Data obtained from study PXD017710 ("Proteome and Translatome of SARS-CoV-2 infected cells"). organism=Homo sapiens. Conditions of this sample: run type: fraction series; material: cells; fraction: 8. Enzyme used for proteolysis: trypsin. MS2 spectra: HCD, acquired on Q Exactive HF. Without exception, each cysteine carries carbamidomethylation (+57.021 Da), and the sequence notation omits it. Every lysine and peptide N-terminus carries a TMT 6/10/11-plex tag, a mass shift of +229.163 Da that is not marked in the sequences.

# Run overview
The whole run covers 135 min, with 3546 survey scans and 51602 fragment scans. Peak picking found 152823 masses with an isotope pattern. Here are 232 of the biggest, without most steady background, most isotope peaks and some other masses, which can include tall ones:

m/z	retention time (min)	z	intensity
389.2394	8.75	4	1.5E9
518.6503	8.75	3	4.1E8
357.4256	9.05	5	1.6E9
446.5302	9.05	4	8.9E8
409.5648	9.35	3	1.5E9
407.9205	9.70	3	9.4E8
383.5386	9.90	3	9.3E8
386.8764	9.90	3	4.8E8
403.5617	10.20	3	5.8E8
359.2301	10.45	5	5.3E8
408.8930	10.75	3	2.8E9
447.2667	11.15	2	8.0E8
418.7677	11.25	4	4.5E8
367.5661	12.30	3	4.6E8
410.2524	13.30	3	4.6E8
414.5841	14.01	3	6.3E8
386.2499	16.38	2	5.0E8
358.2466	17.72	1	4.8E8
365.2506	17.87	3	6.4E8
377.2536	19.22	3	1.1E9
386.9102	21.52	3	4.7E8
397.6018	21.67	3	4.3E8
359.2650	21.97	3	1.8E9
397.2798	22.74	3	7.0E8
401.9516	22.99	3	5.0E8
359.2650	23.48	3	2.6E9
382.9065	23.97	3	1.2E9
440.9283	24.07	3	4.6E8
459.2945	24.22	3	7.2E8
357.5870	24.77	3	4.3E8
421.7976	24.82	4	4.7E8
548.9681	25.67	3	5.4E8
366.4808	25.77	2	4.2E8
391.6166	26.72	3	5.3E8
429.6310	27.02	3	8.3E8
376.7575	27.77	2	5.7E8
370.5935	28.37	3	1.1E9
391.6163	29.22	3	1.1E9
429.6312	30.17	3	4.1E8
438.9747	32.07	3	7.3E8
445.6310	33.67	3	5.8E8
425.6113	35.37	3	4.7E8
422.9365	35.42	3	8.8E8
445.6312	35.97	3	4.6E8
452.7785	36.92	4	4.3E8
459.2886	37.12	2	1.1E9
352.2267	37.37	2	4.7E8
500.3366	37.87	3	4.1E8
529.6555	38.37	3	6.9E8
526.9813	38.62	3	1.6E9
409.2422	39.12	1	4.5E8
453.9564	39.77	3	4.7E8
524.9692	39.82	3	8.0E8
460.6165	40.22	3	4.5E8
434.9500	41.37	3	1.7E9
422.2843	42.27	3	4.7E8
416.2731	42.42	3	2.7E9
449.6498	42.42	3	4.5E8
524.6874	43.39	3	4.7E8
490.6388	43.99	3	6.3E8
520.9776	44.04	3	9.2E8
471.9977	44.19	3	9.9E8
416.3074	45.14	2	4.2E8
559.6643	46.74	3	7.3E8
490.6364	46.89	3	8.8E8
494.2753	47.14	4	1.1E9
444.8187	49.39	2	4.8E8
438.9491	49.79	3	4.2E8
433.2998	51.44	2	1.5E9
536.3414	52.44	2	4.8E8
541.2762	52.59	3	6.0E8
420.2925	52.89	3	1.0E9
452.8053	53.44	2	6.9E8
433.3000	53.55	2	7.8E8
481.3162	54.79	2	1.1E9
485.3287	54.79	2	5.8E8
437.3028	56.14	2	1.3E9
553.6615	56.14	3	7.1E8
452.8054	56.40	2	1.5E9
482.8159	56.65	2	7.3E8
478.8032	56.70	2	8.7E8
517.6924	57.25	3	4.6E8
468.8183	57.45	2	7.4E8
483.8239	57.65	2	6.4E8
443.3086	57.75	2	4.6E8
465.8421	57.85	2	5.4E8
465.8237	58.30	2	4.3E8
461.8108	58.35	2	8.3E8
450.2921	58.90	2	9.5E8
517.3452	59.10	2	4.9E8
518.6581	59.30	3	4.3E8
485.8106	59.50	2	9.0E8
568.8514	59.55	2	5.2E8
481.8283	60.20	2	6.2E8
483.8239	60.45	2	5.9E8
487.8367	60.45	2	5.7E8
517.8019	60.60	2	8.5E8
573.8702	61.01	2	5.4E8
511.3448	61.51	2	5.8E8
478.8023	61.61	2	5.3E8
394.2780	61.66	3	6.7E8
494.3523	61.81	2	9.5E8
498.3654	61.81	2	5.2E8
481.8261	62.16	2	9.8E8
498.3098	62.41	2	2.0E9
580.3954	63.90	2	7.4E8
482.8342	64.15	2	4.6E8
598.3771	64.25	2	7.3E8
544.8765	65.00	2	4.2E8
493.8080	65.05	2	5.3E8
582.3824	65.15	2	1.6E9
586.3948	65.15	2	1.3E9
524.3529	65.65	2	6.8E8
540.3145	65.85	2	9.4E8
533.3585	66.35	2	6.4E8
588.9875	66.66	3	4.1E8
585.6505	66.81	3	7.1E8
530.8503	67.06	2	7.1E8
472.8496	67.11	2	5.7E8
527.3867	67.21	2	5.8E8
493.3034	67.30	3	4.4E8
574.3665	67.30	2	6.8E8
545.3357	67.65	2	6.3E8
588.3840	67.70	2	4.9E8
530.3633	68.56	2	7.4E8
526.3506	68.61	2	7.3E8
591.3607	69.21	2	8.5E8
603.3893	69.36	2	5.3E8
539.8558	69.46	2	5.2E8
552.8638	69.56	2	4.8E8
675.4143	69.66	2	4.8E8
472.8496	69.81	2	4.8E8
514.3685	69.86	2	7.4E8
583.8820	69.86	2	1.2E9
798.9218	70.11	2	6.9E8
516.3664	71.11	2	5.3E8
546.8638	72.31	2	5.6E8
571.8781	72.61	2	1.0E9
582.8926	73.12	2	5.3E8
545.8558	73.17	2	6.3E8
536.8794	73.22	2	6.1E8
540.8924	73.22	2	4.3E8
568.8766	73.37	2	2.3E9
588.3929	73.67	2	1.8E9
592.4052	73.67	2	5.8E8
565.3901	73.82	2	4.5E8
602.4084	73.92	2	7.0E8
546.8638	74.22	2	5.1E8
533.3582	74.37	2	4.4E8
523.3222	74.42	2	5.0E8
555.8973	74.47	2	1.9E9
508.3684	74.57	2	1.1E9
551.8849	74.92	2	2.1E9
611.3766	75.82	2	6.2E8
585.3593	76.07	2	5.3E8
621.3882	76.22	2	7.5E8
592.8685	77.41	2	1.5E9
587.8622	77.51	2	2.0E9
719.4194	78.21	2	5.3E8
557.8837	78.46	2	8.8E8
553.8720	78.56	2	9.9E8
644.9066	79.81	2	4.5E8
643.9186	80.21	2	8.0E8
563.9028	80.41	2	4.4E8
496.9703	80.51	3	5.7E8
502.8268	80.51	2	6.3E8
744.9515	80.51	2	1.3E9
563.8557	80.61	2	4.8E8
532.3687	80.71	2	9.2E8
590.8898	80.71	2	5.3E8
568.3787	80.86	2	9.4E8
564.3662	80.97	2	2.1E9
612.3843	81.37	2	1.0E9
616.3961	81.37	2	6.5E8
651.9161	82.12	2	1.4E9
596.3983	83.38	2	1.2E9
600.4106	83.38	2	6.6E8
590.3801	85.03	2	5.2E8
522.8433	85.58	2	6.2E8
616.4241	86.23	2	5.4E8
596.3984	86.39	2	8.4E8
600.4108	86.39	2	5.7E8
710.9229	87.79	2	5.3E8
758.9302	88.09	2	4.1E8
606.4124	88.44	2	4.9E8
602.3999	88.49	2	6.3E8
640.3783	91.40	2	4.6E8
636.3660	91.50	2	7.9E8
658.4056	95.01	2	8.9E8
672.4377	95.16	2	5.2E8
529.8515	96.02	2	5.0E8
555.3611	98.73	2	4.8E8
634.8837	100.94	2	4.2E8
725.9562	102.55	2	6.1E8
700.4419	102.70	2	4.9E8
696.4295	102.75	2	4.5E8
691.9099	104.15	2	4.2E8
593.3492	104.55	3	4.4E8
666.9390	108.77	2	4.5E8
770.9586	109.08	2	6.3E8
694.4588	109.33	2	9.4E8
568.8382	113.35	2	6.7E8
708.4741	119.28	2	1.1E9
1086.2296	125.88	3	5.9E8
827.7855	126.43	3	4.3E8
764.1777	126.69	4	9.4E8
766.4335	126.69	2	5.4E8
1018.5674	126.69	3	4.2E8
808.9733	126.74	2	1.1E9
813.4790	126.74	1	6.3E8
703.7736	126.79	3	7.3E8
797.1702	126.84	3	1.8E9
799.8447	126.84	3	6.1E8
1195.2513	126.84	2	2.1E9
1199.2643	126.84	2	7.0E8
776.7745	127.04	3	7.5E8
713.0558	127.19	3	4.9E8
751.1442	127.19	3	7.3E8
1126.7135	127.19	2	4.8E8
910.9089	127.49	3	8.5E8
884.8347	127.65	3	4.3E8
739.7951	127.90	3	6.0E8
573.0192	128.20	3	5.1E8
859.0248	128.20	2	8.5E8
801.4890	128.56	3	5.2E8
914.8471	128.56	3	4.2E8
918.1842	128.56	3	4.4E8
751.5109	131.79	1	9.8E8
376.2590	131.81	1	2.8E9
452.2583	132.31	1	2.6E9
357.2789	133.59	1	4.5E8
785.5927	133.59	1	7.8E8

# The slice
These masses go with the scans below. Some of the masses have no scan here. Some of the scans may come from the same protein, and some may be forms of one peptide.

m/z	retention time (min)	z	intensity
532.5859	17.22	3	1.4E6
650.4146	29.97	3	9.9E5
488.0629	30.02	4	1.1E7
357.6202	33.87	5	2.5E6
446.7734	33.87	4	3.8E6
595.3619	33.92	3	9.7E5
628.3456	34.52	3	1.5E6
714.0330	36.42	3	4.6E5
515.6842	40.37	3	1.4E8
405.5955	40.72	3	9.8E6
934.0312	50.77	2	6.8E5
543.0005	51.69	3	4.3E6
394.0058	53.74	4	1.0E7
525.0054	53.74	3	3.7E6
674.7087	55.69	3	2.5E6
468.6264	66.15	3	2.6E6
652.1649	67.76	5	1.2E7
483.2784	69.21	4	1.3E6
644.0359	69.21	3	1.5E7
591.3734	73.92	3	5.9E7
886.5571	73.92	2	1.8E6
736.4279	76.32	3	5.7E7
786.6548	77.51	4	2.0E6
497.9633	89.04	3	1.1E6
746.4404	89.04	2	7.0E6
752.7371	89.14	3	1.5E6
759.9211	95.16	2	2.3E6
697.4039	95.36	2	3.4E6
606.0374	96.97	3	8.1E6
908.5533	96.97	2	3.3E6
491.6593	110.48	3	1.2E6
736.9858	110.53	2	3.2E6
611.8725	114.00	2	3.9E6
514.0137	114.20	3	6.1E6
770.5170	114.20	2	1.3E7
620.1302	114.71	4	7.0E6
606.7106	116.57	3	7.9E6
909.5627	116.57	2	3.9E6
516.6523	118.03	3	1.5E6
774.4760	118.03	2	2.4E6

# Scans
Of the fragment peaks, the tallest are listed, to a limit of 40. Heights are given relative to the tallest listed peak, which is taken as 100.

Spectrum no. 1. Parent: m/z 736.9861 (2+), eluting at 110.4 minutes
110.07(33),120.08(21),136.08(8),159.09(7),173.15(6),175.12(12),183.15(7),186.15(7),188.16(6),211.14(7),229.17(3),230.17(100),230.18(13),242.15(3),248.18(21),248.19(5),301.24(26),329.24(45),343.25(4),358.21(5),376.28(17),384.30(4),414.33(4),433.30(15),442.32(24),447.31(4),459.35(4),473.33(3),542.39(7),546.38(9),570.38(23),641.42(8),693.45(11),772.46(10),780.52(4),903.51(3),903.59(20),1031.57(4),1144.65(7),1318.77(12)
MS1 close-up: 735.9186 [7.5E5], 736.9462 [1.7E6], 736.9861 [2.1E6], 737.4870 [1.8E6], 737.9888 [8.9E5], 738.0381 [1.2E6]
Labelled peaks: 376.28 y1; 433.30 y2; 546.38 y3; 693.45 y4; 903.59 y6; 329.24 b1; 442.32 b2; 570.38 b3; 780.52 b5; 301.24 a1; 414.33 a2; 542.39 a3; 183.15 PI-CO internal; 211.14 PI internal; 242.15 IQ internal; 358.21 PIF internal; 120.08 imm(F); 230.17 whole tag
Best hit: VIQPIFLGK, probability 99%
Likely also present: VLQAMLATQLR (2+, m/z 736.95): 175.12 y1; 641.42 b4; 772.46 b5; 903.51 y8; 1031.57 y9; 1144.65 y10

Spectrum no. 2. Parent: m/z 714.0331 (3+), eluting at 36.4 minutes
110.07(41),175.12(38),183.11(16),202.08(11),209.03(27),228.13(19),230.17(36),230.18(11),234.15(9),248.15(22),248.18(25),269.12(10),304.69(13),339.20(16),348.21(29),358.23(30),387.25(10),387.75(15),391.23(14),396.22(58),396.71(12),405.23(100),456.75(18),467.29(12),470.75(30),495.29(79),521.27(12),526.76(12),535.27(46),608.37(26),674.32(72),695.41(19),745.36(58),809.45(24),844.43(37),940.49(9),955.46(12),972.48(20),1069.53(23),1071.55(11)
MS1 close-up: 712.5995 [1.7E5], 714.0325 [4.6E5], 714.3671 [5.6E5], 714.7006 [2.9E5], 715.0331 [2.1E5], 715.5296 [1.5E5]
Labelled peaks: 175.12 y1; 674.32 y6; 745.36 y7; 844.43 y8; 972.48 y9; 1071.55 y10; 358.23 b1; 495.29 b2; 248.15 b2 2+; 608.37 b3; 304.69 b3 2+; 695.41 b4; 348.21 b4 2+; 809.45 b5; 405.23 b5 2+; 940.49 b6; 470.75 b6 2+; 1069.53 b7; 535.27 b7 2+; 955.46 y9-NH3; 339.20 b4-H2O 2+; 396.22 b5-H2O 2+; 396.71 b5-NH3 2+; 526.76 b7-NH3 2+; 467.29 a2; 202.08 SN internal; 228.13 VQ internal; 110.07 imm(H); 230.17 whole tag
Best hit: QHLSNMEVQVASQSS[-18.0106]QR, probability 30% or QHLSNMEVQVASQS[-18.0106]SQR, probability 30% or QHLSNMEVQVAS[-18.0106]QSSQR, probability 25%
These differ only in where the modification sits.

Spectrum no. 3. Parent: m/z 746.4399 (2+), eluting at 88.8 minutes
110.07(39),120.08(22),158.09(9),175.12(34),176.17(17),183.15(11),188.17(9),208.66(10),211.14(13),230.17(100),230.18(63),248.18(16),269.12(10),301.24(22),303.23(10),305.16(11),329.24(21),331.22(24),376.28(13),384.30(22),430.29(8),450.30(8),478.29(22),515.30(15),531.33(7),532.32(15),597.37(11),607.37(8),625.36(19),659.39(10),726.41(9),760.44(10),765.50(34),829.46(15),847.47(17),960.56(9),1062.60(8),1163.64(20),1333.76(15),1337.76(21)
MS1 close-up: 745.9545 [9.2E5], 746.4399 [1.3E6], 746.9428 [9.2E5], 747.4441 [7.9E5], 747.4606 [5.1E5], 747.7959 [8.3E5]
Labelled peaks: 175.12 y1; 532.32 y4; 1062.60 y9; 1163.64 y10; 329.24 b1; 430.29 b2; 531.33 b3; 659.39 b4; 760.44 b5; 847.47 b6; 960.56 b7; 158.09 y1-NH3; 305.16 y2-NH3; 515.30 y4-NH3; 829.46 b6-H2O; 301.24 a1; 120.08 imm(F); 230.17 whole tag
Best hit: VTTQTSLPLFR, probability 99%

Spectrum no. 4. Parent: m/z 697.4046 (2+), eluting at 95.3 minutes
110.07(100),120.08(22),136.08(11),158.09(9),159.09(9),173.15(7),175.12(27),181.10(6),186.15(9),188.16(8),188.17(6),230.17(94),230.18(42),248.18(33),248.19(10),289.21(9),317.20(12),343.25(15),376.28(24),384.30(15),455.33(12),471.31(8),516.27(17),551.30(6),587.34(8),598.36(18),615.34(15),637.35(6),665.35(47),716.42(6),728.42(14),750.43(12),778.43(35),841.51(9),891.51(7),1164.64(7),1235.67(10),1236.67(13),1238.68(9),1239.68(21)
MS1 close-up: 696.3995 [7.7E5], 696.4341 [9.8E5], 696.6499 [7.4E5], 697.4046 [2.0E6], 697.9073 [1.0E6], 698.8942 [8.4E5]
Labelled peaks: 175.12 y1; 317.20 b1; 551.30 b3; 665.35 b4; 778.43 b5; 891.51 b6; 158.09 y1-NH3; 289.21 a1; 637.35 a4; 750.43 a5; 120.08 imm(F); 230.17 whole tag
Best hit: SFSNLITNLR, probability 99%

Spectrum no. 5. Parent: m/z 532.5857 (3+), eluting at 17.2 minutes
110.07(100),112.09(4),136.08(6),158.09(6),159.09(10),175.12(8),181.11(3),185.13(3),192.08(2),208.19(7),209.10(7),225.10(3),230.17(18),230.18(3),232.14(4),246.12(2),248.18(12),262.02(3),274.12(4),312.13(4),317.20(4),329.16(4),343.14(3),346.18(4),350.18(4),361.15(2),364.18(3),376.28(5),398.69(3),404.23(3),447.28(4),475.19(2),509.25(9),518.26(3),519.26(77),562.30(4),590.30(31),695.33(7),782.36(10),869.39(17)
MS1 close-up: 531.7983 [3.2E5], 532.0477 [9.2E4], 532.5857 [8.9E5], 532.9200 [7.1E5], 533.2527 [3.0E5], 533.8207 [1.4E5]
Labelled peaks: 175.12 y1; 232.14 y2; 346.18 y3; 509.25 y4; 695.33 y5; 782.36 y6; 869.39 y7; 317.20 b1; 404.23 b2; 519.26 b3; 590.30 b4; 364.18 b5 2+; 158.09 y1-NH3; 329.16 y3-NH3; 398.69 b6-H2O 2+; 562.30 a4; 181.11 AH-CO internal; 209.10 AH internal; 225.10 HS internal; 246.12 SW-CO internal; 274.12 SW internal; 312.13 HSS internal; 343.14 SSW-H2O internal; 361.15 SSW internal; 110.07 imm(H); 112.09 imm(R-NH3); 136.08 imm(Y); 159.09 imm(W); 230.17 whole tag
Best hit: SSDAHSSWYNGR, probability 99%

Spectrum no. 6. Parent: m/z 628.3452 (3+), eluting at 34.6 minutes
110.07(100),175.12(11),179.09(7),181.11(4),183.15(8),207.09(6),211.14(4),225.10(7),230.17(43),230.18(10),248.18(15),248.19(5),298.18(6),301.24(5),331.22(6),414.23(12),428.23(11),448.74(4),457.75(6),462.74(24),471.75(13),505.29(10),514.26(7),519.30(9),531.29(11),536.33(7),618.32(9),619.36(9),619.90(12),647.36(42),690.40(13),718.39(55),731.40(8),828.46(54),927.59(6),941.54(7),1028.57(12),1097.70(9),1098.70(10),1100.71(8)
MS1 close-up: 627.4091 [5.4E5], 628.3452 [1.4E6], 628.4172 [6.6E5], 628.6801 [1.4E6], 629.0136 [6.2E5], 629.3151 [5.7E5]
Labelled peaks: 175.12 y1; 531.29 y5; 618.32 y6; 731.40 y7; 828.46 y8; 941.54 y9; 1028.57 y10; 331.22 b1; 519.30 b3; 647.36 b4; 718.39 b5; 428.23 b6 2+; 471.75 b7 2+; 514.26 y5-NH3; 462.74 b7-H2O 2+; 619.36 a4; 690.40 a5; 183.15 LP-CO internal; 207.09 HS-H2O internal; 211.14 LP internal; 225.10 HS internal; 298.18 SLP internal; 110.07 imm(H); 230.17 whole tag
Best hit: TTSQAHSLPLSPASTR, probability 99%

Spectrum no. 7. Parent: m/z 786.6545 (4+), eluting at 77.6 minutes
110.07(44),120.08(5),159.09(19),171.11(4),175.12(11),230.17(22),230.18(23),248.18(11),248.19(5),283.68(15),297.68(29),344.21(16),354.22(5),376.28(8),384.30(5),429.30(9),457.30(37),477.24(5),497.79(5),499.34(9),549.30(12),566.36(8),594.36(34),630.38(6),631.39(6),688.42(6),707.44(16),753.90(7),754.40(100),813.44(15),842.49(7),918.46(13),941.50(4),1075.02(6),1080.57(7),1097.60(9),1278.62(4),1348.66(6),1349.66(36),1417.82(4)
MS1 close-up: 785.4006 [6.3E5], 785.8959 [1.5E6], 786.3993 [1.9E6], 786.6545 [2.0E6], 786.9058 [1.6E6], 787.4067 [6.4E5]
Labelled peaks: 175.12 y1; 813.44 y7; 1097.60 y9; 549.30 y9 2+; 918.46 y16 2+; 1075.02 y19 2+; 344.21 b1; 457.30 b2; 594.36 b3; 297.68 b3 2+; 707.44 b4; 354.22 b4 2+; 497.79 b6 2+; 1080.57 y9-NH3; 429.30 a2; 566.36 a3; 110.07 imm(H); 120.08 imm(F); 159.09 imm(W); 230.17 whole tag
Best hit: NIHLWTPTDGGSWHVDQRPFVGHTR via the M+1 peak, probability 90%

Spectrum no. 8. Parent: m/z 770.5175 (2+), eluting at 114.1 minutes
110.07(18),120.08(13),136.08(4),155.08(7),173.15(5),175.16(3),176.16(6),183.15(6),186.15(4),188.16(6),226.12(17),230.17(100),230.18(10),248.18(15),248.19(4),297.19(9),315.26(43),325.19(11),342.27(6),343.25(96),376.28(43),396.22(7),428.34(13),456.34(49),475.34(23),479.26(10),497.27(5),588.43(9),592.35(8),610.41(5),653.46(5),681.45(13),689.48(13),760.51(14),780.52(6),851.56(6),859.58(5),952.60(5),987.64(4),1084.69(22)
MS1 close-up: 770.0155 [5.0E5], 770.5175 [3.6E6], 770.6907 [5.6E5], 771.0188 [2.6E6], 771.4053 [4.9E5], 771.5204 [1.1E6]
Labelled peaks: 376.28 y1; 475.34 y2; 588.43 y3; 689.48 y4; 760.51 y5; 859.58 y6; 987.64 y8; 1084.69 y9; 343.25 b1; 456.34 b2; 610.41 b4; 681.45 b5; 780.52 b6; 851.56 b7; 952.60 b8; 315.26 a1; 428.34 a2; 653.46 a5; 155.08 PG internal; 226.12 PGA internal; 325.19 PGAV internal; 396.22 PGAVA internal; 497.27 PGAVAT internal; 230.17 whole tag
Best hit: LLPGAVATIVK, probability 99%

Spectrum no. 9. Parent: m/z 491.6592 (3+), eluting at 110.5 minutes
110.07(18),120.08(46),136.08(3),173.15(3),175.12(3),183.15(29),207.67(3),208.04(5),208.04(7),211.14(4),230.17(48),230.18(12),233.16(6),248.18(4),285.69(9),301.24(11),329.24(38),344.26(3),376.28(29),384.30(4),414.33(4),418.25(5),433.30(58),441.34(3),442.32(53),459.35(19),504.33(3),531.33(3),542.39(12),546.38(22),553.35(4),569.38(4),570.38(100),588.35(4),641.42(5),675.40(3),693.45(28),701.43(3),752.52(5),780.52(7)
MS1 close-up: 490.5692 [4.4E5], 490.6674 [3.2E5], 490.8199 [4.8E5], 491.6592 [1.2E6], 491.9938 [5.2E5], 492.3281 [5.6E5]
The same neutral mass as scan 1, at another charge and at about the same time. Shared peaks include that scan's b1, b2, b3, b5, y1, y2, y3 and y4.
Labelled peaks: 376.28 y1; 433.30 y2; 546.38 y3; 693.45 y4; 329.24 b1; 442.32 b2; 570.38 b3; 780.52 b5; 553.35 b3-NH3; 301.24 a1; 414.33 a2; 542.39 a3; 752.52 a5; 183.15 PI-CO internal; 211.14 PI internal; 120.08 imm(F); 230.17 whole tag
Best hit: VIQPIFLGK, probability 99%

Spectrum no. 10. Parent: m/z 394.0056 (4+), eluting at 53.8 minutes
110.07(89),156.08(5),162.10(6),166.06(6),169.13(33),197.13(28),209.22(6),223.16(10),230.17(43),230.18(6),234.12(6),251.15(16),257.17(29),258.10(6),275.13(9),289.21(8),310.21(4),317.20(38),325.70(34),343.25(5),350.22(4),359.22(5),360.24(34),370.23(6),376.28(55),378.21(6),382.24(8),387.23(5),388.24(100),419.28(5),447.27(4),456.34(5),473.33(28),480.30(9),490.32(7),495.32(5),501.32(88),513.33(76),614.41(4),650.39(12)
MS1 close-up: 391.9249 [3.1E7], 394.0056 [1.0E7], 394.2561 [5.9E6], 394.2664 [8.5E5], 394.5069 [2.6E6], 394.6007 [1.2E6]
Labelled peaks: 376.28 y1; 513.33 y2; 257.17 y2 2+; 650.39 y3; 325.70 y3 2+; 382.24 y4 2+; 480.30 y6 2+; 317.20 b1; 388.24 b2; 501.32 b3; 614.41 b4; 495.32 y2-H2O; 370.23 b2-H2O; 289.21 a1; 360.24 a2; 473.33 a3; 169.13 PV-CO internal; 197.13 PV internal; 223.16 LH-CO internal; 251.15 LH internal; 275.13 HH internal; 310.21 LPV internal; 350.22 VLH internal; 447.27 PVLH internal; 110.07 imm(H); 230.17 whole tag
Best hit: SALLPVLHHK, probability 99%

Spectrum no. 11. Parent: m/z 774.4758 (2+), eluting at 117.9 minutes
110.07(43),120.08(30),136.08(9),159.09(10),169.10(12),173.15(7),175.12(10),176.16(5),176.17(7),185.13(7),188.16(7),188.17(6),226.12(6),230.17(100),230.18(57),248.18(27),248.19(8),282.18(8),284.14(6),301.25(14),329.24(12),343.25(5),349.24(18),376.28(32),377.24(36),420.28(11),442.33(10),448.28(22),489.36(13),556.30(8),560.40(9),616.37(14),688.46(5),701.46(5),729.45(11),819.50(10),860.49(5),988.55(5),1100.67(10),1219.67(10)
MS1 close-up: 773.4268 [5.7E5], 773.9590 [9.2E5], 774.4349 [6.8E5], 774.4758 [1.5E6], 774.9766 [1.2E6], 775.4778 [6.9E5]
Labelled peaks: 376.28 y1; 489.36 y2; 560.40 y3; 688.46 y4; 819.50 y5; 1100.67 y8; 377.24 b1; 448.28 b2; 616.37 b4; 729.45 b5; 860.49 b6; 988.55 b7; 349.24 a1; 420.28 a2; 701.46 a5; 282.18 PAI internal; 120.08 imm(F); 230.17 whole tag
Best hit: FAPAIMQALK, probability 99%

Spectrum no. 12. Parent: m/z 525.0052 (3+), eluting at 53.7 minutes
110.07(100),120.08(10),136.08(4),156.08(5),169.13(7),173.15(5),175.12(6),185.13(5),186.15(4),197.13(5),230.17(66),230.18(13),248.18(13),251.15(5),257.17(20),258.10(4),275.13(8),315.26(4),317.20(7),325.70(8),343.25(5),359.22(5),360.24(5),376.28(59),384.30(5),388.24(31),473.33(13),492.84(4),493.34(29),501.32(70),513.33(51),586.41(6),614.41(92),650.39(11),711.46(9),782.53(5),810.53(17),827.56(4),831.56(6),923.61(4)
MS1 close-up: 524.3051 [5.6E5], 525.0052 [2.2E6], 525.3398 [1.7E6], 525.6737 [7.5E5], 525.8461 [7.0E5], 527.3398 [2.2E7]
Same neutral mass as scan 10, at another charge and at about the same time. Recurring here: scan 10's b2, b3, b4, y1, y2, y2 2+, y3 and y3 2+.
Labelled peaks: 376.28 y1; 513.33 y2; 257.17 y2 2+; 650.39 y3; 325.70 y3 2+; 317.20 b1; 388.24 b2; 501.32 b3; 614.41 b4; 711.46 b5; 810.53 b6; 923.61 b7; 360.24 a2; 473.33 a3; 586.41 a4; 782.53 a6; 169.13 PV-CO internal; 185.13 AL internal; 197.13 PV internal; 251.15 LH internal; 275.13 HH internal; 110.07 imm(H); 230.17 whole tag
Best hit: SALLPVLHHK, probability 99%

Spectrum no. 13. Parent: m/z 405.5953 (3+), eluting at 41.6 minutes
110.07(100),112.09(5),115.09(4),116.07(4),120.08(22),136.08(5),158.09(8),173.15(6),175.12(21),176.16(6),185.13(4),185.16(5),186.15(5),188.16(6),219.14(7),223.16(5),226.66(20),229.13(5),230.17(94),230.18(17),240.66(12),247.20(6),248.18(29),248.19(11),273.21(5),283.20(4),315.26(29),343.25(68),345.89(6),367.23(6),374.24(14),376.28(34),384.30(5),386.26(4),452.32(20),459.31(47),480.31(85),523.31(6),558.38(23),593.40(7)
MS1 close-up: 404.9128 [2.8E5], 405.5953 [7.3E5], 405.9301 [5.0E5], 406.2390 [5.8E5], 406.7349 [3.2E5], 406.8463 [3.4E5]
Labelled peaks: no assignments
Best hit: not identified

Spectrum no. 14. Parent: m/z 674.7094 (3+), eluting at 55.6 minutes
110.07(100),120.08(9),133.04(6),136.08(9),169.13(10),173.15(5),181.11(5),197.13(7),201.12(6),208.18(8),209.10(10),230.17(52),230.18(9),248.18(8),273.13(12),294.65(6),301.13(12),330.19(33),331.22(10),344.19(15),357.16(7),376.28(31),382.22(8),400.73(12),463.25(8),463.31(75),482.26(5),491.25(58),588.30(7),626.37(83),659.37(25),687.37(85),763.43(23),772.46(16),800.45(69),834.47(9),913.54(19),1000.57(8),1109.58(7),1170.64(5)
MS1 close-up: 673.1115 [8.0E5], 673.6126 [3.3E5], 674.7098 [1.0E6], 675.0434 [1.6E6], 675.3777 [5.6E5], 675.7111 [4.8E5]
Labelled peaks: 376.28 y1; 463.31 y2; 626.37 y3; 763.43 y4; 382.22 y4 2+; 834.47 y5; 1109.58 y8; 331.22 b1; 491.25 b2; 588.30 b3; 687.37 b4; 800.45 b5; 913.54 b6; 1000.57 b7; 659.37 y10-H2O 2+; 1170.64 b9-H2O; 463.25 a2; 772.46 a5; 169.13 PV-CO internal; 181.11 AH-CO internal; 197.13 PV internal; 201.12 IS internal; 209.10 AH internal; 273.13 HY-CO internal; 301.13 HY internal; 357.16 CPV internal; 110.07 imm(H); 133.04 imm(C(cam)); 136.08 imm(Y); 230.17 whole tag
Best hit: TCPVIISSTAHYSK, probability 99%

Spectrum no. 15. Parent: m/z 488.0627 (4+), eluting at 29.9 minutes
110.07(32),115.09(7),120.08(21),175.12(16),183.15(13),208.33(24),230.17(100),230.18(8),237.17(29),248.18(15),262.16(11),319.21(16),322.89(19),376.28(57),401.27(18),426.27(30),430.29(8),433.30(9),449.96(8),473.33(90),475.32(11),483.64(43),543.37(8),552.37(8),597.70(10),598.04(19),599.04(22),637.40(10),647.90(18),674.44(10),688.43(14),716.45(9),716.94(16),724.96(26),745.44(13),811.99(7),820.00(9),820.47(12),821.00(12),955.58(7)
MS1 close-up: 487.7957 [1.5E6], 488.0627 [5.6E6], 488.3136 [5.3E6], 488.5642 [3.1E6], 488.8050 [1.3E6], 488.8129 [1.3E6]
Labelled peaks: 376.28 y1; 473.33 y2; 237.17 y2 2+; 745.44 y6; 955.58 y8; 637.40 b4; 688.43 b10 2+; 426.27 b2-NH3; 262.16 b3-NH3 2+; 552.37 PPK internal; 230.17 whole tag
Best hit: GRPPKPLGGGTPK, probability 99%

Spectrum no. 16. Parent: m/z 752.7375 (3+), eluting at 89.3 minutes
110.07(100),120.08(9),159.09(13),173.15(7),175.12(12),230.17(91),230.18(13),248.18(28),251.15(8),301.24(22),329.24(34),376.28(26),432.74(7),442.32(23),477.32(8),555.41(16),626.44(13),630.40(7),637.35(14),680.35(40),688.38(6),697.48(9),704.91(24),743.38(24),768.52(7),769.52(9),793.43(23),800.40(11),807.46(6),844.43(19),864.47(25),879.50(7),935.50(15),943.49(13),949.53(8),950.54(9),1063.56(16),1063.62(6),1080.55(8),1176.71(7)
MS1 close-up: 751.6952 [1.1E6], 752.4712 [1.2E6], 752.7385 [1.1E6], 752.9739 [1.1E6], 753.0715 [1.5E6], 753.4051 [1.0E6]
Labelled peaks: 175.12 y1; 743.38 y7; 844.43 y8; 943.49 y9; 1080.55 y10; 680.35 b4; 793.43 b5; 864.47 b6; 935.50 b7; 1063.56 b8; 251.15 LH internal; 110.07 imm(H); 120.08 imm(F); 230.17 whole tag
Best hit: TFSDLAAQLHVTPGSAQQR, probability 99%
Likely also present: VLLAAAVCTK (2+, m/z 752.47): 376.28 y1; 442.32 b2; 477.32 y2; 555.41 b3; 626.44 b4; 637.35 y3; 697.48 b5; 768.52 b6; 807.46 y5; 949.53 y7

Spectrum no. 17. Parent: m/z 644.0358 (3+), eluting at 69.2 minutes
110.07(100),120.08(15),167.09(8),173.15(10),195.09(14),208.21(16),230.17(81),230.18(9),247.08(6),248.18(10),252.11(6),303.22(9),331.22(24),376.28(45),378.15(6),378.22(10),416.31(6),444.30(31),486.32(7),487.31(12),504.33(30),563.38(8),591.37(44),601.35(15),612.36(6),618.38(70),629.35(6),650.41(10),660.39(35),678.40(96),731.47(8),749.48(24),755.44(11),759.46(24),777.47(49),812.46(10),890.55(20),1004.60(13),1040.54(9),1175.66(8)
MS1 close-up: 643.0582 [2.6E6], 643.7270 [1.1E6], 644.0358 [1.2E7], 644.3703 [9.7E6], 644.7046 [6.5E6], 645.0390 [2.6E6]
Labelled peaks: 376.28 y1; 504.33 y2; 618.38 y3; 755.44 y4; 378.22 y4 2+; 812.46 y5; 1040.54 y7; 331.22 b1; 444.30 b2; 591.37 b3; 678.40 b4; 777.47 b5; 890.55 b6; 1004.60 b7; 1175.66 b9; 486.32 y2-H2O; 487.31 y2-NH3; 601.35 y3-NH3; 660.39 b4-H2O; 759.46 b5-H2O; 303.22 a1; 416.31 a2; 563.38 a3; 650.41 a4; 749.48 a5; 167.09 GH-CO internal; 195.09 GH internal; 252.11 HN internal; 110.07 imm(H); 120.08 imm(F); 230.17 whole tag
Best hit: TLFSVINNGHNQK, probability 99%

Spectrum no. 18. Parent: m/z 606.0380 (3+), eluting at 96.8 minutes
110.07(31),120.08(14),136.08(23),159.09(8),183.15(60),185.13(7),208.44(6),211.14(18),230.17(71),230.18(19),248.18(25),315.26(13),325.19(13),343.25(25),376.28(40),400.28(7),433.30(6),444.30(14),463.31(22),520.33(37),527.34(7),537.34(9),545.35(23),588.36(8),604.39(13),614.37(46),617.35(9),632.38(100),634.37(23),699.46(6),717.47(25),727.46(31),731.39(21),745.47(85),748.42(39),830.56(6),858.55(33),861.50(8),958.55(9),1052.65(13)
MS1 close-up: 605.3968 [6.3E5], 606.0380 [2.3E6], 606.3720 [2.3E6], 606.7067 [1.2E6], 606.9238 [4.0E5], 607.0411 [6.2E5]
Labelled peaks: 376.28 y1; 463.31 y2; 520.33 y3; 634.37 y4; 748.42 y5; 861.50 y6; 958.55 y7; 343.25 b1; 444.30 b2; 545.35 b3; 632.38 b4; 745.47 b5; 858.55 b6; 617.35 y4-NH3; 731.39 y5-NH3; 527.34 b3-H2O; 614.37 b4-H2O; 727.46 b5-H2O; 315.26 a1; 604.39 a4; 717.47 a5; 830.56 a6; 183.15 LP-CO internal; 211.14 LP internal; 325.19 PIN internal; 230.17 whole tag
Best hit: ITTSLLPINNGSK, probability 99%

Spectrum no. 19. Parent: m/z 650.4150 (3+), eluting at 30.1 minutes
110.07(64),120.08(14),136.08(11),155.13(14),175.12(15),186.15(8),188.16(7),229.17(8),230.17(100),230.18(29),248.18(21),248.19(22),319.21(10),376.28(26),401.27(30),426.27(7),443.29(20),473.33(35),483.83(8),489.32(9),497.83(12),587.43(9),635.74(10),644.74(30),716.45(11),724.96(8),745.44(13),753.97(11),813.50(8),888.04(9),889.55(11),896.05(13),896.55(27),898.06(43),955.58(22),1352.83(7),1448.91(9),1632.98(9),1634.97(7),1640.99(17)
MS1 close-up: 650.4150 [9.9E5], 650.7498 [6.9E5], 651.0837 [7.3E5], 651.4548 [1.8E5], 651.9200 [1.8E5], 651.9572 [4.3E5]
Same neutral mass as scan 15, at another charge and at about the same time. Recurring here: that scan's y1, y2, y6 and y8.
Labelled peaks: 376.28 y1; 473.33 y2; 745.44 y6; 955.58 y8; 753.97 y11 2+; 443.29 b2; 497.83 b5 2+; 426.27 b2-NH3; 489.32 b5-NH3 2+; 644.74 precursor-NH3 3+; 230.17 whole tag
Best hit: GRPPKPLGGGTPK, probability 90%

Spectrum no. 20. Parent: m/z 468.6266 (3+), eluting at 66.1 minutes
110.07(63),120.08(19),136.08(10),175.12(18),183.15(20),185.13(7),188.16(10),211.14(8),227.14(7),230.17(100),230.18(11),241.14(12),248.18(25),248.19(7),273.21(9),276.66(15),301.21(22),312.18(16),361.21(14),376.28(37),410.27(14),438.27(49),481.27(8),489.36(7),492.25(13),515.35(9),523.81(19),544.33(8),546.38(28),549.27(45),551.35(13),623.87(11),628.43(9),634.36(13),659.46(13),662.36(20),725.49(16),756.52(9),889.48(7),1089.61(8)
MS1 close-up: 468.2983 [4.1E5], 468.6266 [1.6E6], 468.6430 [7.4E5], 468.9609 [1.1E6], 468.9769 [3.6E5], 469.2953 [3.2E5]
Labelled peaks: 376.28 y1; 361.21 b1; 492.25 b2; 549.27 b3; 662.36 b4; 515.35 y2-NH3; 628.43 y3-NH3; 725.49 y4-NH3; 634.36 a4; 230.17 whole tag
Best hit: MMGIPIRK, probability 98%

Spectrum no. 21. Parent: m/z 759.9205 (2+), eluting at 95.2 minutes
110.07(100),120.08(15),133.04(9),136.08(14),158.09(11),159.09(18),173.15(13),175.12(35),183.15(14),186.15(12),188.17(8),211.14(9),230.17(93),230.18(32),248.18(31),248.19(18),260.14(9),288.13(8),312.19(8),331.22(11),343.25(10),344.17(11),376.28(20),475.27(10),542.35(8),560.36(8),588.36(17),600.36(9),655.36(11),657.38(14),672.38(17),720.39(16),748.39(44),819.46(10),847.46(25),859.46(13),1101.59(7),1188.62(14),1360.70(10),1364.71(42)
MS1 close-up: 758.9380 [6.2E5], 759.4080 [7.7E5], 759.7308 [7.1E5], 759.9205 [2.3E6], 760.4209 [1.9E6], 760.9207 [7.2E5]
Labelled peaks: 175.12 y1; 672.38 y5; 1101.59 y9; 1188.62 y10; 331.22 b1; 475.27 b3; 588.36 b4; 748.39 b5; 847.46 b6; 158.09 y1-NH3; 344.17 y2-NH3; 655.36 y5-NH3; 560.36 a4; 720.39 a5; 819.46 a6; 312.19 PLT internal; 133.04 imm(C(cam)); 159.09 imm(W); 230.17 whole tag
Best hit: TSGLCVPLTWR, probability 99%

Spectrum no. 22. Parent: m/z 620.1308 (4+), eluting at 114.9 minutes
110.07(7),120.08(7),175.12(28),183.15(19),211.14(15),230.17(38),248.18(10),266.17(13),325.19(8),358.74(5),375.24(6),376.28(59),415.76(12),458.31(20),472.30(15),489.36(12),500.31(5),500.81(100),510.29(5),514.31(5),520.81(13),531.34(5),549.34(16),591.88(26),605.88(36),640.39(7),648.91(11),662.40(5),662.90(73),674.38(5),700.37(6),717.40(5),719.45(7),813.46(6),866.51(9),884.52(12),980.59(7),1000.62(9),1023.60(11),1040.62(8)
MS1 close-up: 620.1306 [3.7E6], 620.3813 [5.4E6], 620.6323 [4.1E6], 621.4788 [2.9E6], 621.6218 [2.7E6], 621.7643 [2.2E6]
Labelled peaks: 175.12 y1; 531.34 y4; 266.17 y4 2+; 717.40 y6; 1040.62 y9; 520.81 y9 2+; 358.74 b2 2+; 415.76 b4 2+; 472.30 b5 2+; 1000.62 b6; 500.81 b6 2+; 549.34 b7 2+; 605.88 b8 2+; 662.90 b9 2+; 719.45 b10 2+; 514.31 y4-NH3; 700.37 y6-NH3; 813.46 y7-NH3; 1023.60 y9-NH3; 183.15 PL-CO internal; 211.14 PL internal; 325.19 PLN internal; 510.29 PLLAD internal; 230.17 whole tag
Best hit: KEGGLGPLNIPLLADVTRR, probability 99%

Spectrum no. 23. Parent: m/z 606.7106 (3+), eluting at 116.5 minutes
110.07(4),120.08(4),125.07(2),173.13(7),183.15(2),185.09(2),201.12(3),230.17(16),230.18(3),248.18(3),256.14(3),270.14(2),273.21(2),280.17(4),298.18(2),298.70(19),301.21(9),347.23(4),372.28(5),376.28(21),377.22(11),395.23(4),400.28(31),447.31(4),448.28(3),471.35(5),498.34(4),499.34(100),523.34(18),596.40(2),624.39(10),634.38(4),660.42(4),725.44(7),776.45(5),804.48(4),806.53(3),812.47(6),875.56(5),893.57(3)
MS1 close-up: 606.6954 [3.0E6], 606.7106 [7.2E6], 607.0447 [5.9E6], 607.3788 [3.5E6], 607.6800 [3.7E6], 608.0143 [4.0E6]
Labelled peaks: 376.28 y1; 523.34 y2; 624.39 y3; 725.44 y4; 812.47 y5; 301.21 b1; 400.28 b2; 499.34 b3; 596.40 b4; 806.53 b6; 893.57 b7; 875.56 b7-H2O; 273.21 a1; 372.28 a2; 471.35 a3; 173.13 IS-CO internal; 201.12 IS internal; 280.17 PIS-H2O internal; 298.18 PIS internal; 395.23 PPIS internal; 120.08 imm(F); 230.17 whole tag
Best hit: AVVPPISLSTTFK, probability 99%

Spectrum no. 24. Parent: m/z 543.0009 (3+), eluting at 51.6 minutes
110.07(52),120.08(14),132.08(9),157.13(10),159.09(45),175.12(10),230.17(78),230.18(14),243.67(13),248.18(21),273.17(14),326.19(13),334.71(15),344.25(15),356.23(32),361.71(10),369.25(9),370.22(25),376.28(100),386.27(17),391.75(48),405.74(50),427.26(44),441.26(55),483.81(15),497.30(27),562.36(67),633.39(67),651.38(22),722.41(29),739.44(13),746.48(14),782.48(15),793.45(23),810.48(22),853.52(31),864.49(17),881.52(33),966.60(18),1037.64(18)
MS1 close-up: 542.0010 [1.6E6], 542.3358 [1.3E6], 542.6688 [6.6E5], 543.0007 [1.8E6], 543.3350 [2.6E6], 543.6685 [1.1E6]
Labelled peaks: 376.28 y1; 562.36 y2; 633.39 y3; 746.48 y4; 386.27 b1; 334.71 b4 2+; 739.44 b5; 370.22 b5 2+; 810.48 b6; 405.74 b6 2+; 881.52 b7; 441.26 b7 2+; 273.17 y2-NH3 2+; 497.30 b2-NH3; 651.38 b4-NH3; 326.19 b4-NH3 2+; 722.41 b5-NH3; 361.71 b5-NH3 2+; 793.45 b6-NH3; 864.49 b7-NH3; 782.48 a6; 853.52 a7; 159.09 imm(W); 230.17 whole tag
Best hit: RQPGAAALAWK, probability 99%

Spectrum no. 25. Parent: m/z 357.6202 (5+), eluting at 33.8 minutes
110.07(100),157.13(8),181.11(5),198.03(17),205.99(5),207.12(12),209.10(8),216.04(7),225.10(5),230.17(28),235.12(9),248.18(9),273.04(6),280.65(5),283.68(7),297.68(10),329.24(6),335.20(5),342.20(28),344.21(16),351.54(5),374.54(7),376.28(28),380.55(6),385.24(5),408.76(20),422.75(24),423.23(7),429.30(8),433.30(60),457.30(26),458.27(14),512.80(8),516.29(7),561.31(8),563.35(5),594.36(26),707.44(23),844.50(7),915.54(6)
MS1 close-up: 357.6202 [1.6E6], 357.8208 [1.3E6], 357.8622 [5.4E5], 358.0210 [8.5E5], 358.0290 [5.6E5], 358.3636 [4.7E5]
Labelled peaks: 376.28 y1; 433.30 y2; 344.21 b1; 457.30 b2; 594.36 b3; 297.68 b3 2+; 707.44 b4; 844.50 b5; 422.75 b5 2+; 915.54 b6; 458.27 b6 2+; 351.54 b7 3+; 380.55 b8 3+; 561.31 b8-H2O 2+; 429.30 a2; 181.11 HA-CO internal; 209.10 HA internal; 225.10 HS internal; 110.07 imm(H); 230.17 whole tag
Best hit: NIHLHAHSLVGK, probability 99%

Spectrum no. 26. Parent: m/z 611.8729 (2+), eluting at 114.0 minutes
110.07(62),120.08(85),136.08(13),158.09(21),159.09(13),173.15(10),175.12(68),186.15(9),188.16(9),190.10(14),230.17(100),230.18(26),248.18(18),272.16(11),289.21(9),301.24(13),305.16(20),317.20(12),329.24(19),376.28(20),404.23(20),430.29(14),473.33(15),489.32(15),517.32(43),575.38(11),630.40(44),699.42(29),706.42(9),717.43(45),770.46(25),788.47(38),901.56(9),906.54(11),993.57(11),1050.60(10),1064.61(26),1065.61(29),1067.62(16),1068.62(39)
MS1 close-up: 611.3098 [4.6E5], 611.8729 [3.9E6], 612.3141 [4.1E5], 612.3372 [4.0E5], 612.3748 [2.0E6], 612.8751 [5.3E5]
Labelled peaks: 175.12 y1; 706.42 y6; 906.54 y8; 317.20 b1; 404.23 b2; 517.32 b3; 630.40 b4; 717.43 b5; 788.47 b6; 901.56 b7; 158.09 y1-NH3; 305.16 y2-NH3; 699.42 b5-H2O; 770.46 b6-H2O; 289.21 a1; 489.32 a3; 272.16 ISA internal; 120.08 imm(F); 230.17 whole tag
Best hit: SSLISALFR, probability 99%

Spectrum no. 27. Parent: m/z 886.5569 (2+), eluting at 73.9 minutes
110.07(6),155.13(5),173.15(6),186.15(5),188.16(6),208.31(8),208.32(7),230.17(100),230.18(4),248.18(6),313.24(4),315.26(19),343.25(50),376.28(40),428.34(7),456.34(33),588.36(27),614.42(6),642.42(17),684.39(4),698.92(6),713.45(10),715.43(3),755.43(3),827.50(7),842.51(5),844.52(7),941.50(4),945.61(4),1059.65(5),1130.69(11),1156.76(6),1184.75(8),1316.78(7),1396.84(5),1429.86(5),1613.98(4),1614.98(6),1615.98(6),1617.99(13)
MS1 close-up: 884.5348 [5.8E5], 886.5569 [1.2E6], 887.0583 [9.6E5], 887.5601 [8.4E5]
Labelled peaks: 376.28 y1; 588.36 y3; 945.61 y4; 1059.65 y5; 1130.69 y6; 1316.78 y7; 1429.86 y8; 715.43 y8 2+; 343.25 b1; 456.34 b2; 642.42 b3; 713.45 b4; 827.50 b5; 1184.75 b6; 1396.84 b8; 698.92 b8 2+; 315.26 a1; 428.34 a2; 614.42 a3; 1156.76 a6; 684.39 NKPD internal; 230.17 whole tag
Best hit: LLWANKPDK, probability 99%

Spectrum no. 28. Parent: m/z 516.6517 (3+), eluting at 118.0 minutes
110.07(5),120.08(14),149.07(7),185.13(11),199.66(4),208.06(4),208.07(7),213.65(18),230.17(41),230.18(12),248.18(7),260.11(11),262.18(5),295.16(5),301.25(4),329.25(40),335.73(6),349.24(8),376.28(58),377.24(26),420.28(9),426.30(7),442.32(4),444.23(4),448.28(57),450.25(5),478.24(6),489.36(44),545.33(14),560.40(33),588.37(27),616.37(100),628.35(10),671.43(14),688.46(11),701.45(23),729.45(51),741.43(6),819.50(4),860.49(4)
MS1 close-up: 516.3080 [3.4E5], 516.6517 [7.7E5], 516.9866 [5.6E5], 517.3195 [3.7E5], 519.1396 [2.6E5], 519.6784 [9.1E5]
Same neutral mass as scan 11, at another charge and at about the same time. Recurring here: scan 11's b4, b5, b6, y1, y2, y3, y4 and y5.
Labelled peaks: 376.28 y1; 489.36 y2; 560.40 y3; 688.46 y4; 819.50 y5; 377.24 b1; 448.28 b2; 545.33 b3; 616.37 b4; 729.45 b5; 860.49 b6; 671.43 y4-NH3; 349.24 a1; 420.28 a2; 588.37 a4; 701.45 a5; 185.13 AI internal; 260.11 MQ internal; 444.23 AIMQ internal; 120.08 imm(F); 230.17 whole tag
Best hit: FAPAIMQALK, probability 99%

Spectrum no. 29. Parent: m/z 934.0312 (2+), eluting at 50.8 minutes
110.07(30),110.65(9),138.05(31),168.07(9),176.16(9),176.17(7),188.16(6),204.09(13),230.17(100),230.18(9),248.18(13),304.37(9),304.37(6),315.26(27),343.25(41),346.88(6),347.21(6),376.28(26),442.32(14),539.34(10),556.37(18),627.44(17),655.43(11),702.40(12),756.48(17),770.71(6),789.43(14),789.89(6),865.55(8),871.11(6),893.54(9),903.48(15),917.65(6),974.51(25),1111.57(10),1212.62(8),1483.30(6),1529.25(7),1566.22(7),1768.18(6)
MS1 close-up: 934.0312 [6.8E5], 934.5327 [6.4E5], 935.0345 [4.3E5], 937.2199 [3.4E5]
Labelled peaks: 376.28 y1; 539.34 y2; 702.40 y3; 789.43 y4; 903.48 y5; 974.51 y6; 1111.57 y7; 1212.62 y8; 343.25 b1; 442.32 b2; 556.37 b4; 655.43 b5; 756.48 b6; 893.54 b7; 315.26 a1; 627.44 a5; 865.55 a7; 110.07 imm(H); 230.17 whole tag
Best hit: IVGGVTHANSYYK, probability 99%

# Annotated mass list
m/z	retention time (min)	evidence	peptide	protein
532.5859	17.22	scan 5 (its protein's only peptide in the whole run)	SSDAHSSWYNGR	RBMX2 (rests on one peptide)
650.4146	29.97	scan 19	GRPPKPLGGGTPK	PDS5B
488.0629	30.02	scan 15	GRPPKPLGGGTPK	PDS5B
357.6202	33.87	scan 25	NIHLHAHSLVGK	NFKB1
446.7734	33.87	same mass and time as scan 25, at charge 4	NIHLHAHSLVGK	NFKB1
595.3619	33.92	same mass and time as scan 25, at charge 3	NIHLHAHSLVGK	NFKB1
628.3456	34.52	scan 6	TTSQAHSLPLSPASTR	NFKB1
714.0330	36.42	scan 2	QHLSNMEVQVASQSS[-18.0106]QR (site uncertain)	TPR
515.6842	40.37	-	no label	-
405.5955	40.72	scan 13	no label	-
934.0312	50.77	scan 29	IVGGVTHANSYYK	TMEM38B
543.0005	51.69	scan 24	RQPGAAALAWK	TMEM38B
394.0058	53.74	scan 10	SALLPVLHHK	PDS5B
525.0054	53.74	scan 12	SALLPVLHHK	PDS5B
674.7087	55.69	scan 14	TCPVIISSTAHYSK	THNSL1
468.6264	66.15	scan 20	MMGIPIRK	THNSL1
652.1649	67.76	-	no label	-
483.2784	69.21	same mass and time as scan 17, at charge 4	TLFSVINNGHNQK	PDS5B
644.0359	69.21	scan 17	TLFSVINNGHNQK	PDS5B
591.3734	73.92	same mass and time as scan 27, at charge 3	LLWANKPDK	SNX1
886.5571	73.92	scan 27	LLWANKPDK	SNX1
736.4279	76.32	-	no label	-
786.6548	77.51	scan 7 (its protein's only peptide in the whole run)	NIHLWTPTDGGSWHVDQRPFVGHTR via the M+1 peak	GRWD1 (rests on one peptide)
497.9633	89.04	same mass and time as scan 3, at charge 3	VTTQTSLPLFR	SNX1
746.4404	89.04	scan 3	VTTQTSLPLFR	SNX1
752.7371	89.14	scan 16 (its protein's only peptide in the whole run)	TFSDLAAQLHVTPGSAQQR	BCL2L2 (rests on one peptide)
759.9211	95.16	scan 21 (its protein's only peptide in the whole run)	TSGLCVPLTWR	CD320 (rests on one peptide)
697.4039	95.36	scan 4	SFSNLITNLR	ABCC4
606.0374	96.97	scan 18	ITTSLLPINNGSK	SNX1
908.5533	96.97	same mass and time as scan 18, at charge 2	ITTSLLPINNGSK	SNX1
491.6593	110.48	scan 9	VIQPIFLGK	ABCC4
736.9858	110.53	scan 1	VIQPIFLGK	ABCC4
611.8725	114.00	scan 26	SSLISALFR	ABCC4
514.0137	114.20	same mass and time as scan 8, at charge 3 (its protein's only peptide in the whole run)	LLPGAVATIVK	HNF4A (rests on one peptide)
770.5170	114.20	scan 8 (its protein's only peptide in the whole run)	LLPGAVATIVK	HNF4A (rests on one peptide)
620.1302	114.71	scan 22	KEGGLGPLNIPLLADVTRR	PRDX2
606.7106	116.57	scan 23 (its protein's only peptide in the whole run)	AVVPPISLSTTFK	CTH (rests on one peptide)
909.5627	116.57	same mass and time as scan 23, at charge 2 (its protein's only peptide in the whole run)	AVVPPISLSTTFK	CTH (rests on one peptide)
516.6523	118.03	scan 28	FAPAIMQALK	THNSL1
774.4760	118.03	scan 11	FAPAIMQALK	THNSL1

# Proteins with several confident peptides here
- Scans 1, 4, 9 and 26: 3 peptides of ATP-binding cassette sub-family C member 4 (ABCC4, O15439). These scans cover residues 107-115, 294-303 and 1082-1090 of its 1325 residues.
- Scans 3, 18 and 27: 3 peptides of Sorting nexin-1 (SNX1, Q13596). These scans cover residues 61-73, 167-177 and 437-445 of its 522 residues.
- Scans 6 and 25: 2 peptides of Nuclear factor NF-kappa-B p105 subunit (NFKB1, P19838). These scans cover residues 105-116 and 897-912 of its 968 residues.
- Scans 10, 12, 15, 17 and 19: 3 peptides of Sister chromatid cohesion protein PDS5 homolog B (PDS5B, Q9NTI5). These scans cover residues 160-172, 708-717 and 1291-1303 of its 1447 residues.
- Scans 11, 14, 20 and 28: 3 peptides of Threonine synthase-like 1 (THNSL1, Q8IYQ7). These scans cover residues 522-529 and 657-680 of its 743 residues.
- Scans 24 and 29: 2 peptides of Trimeric intracellular cation channel type B (TMEM38B, Q9NVV0). These scans cover residues 35-45 and 126-138 of its 291 residues.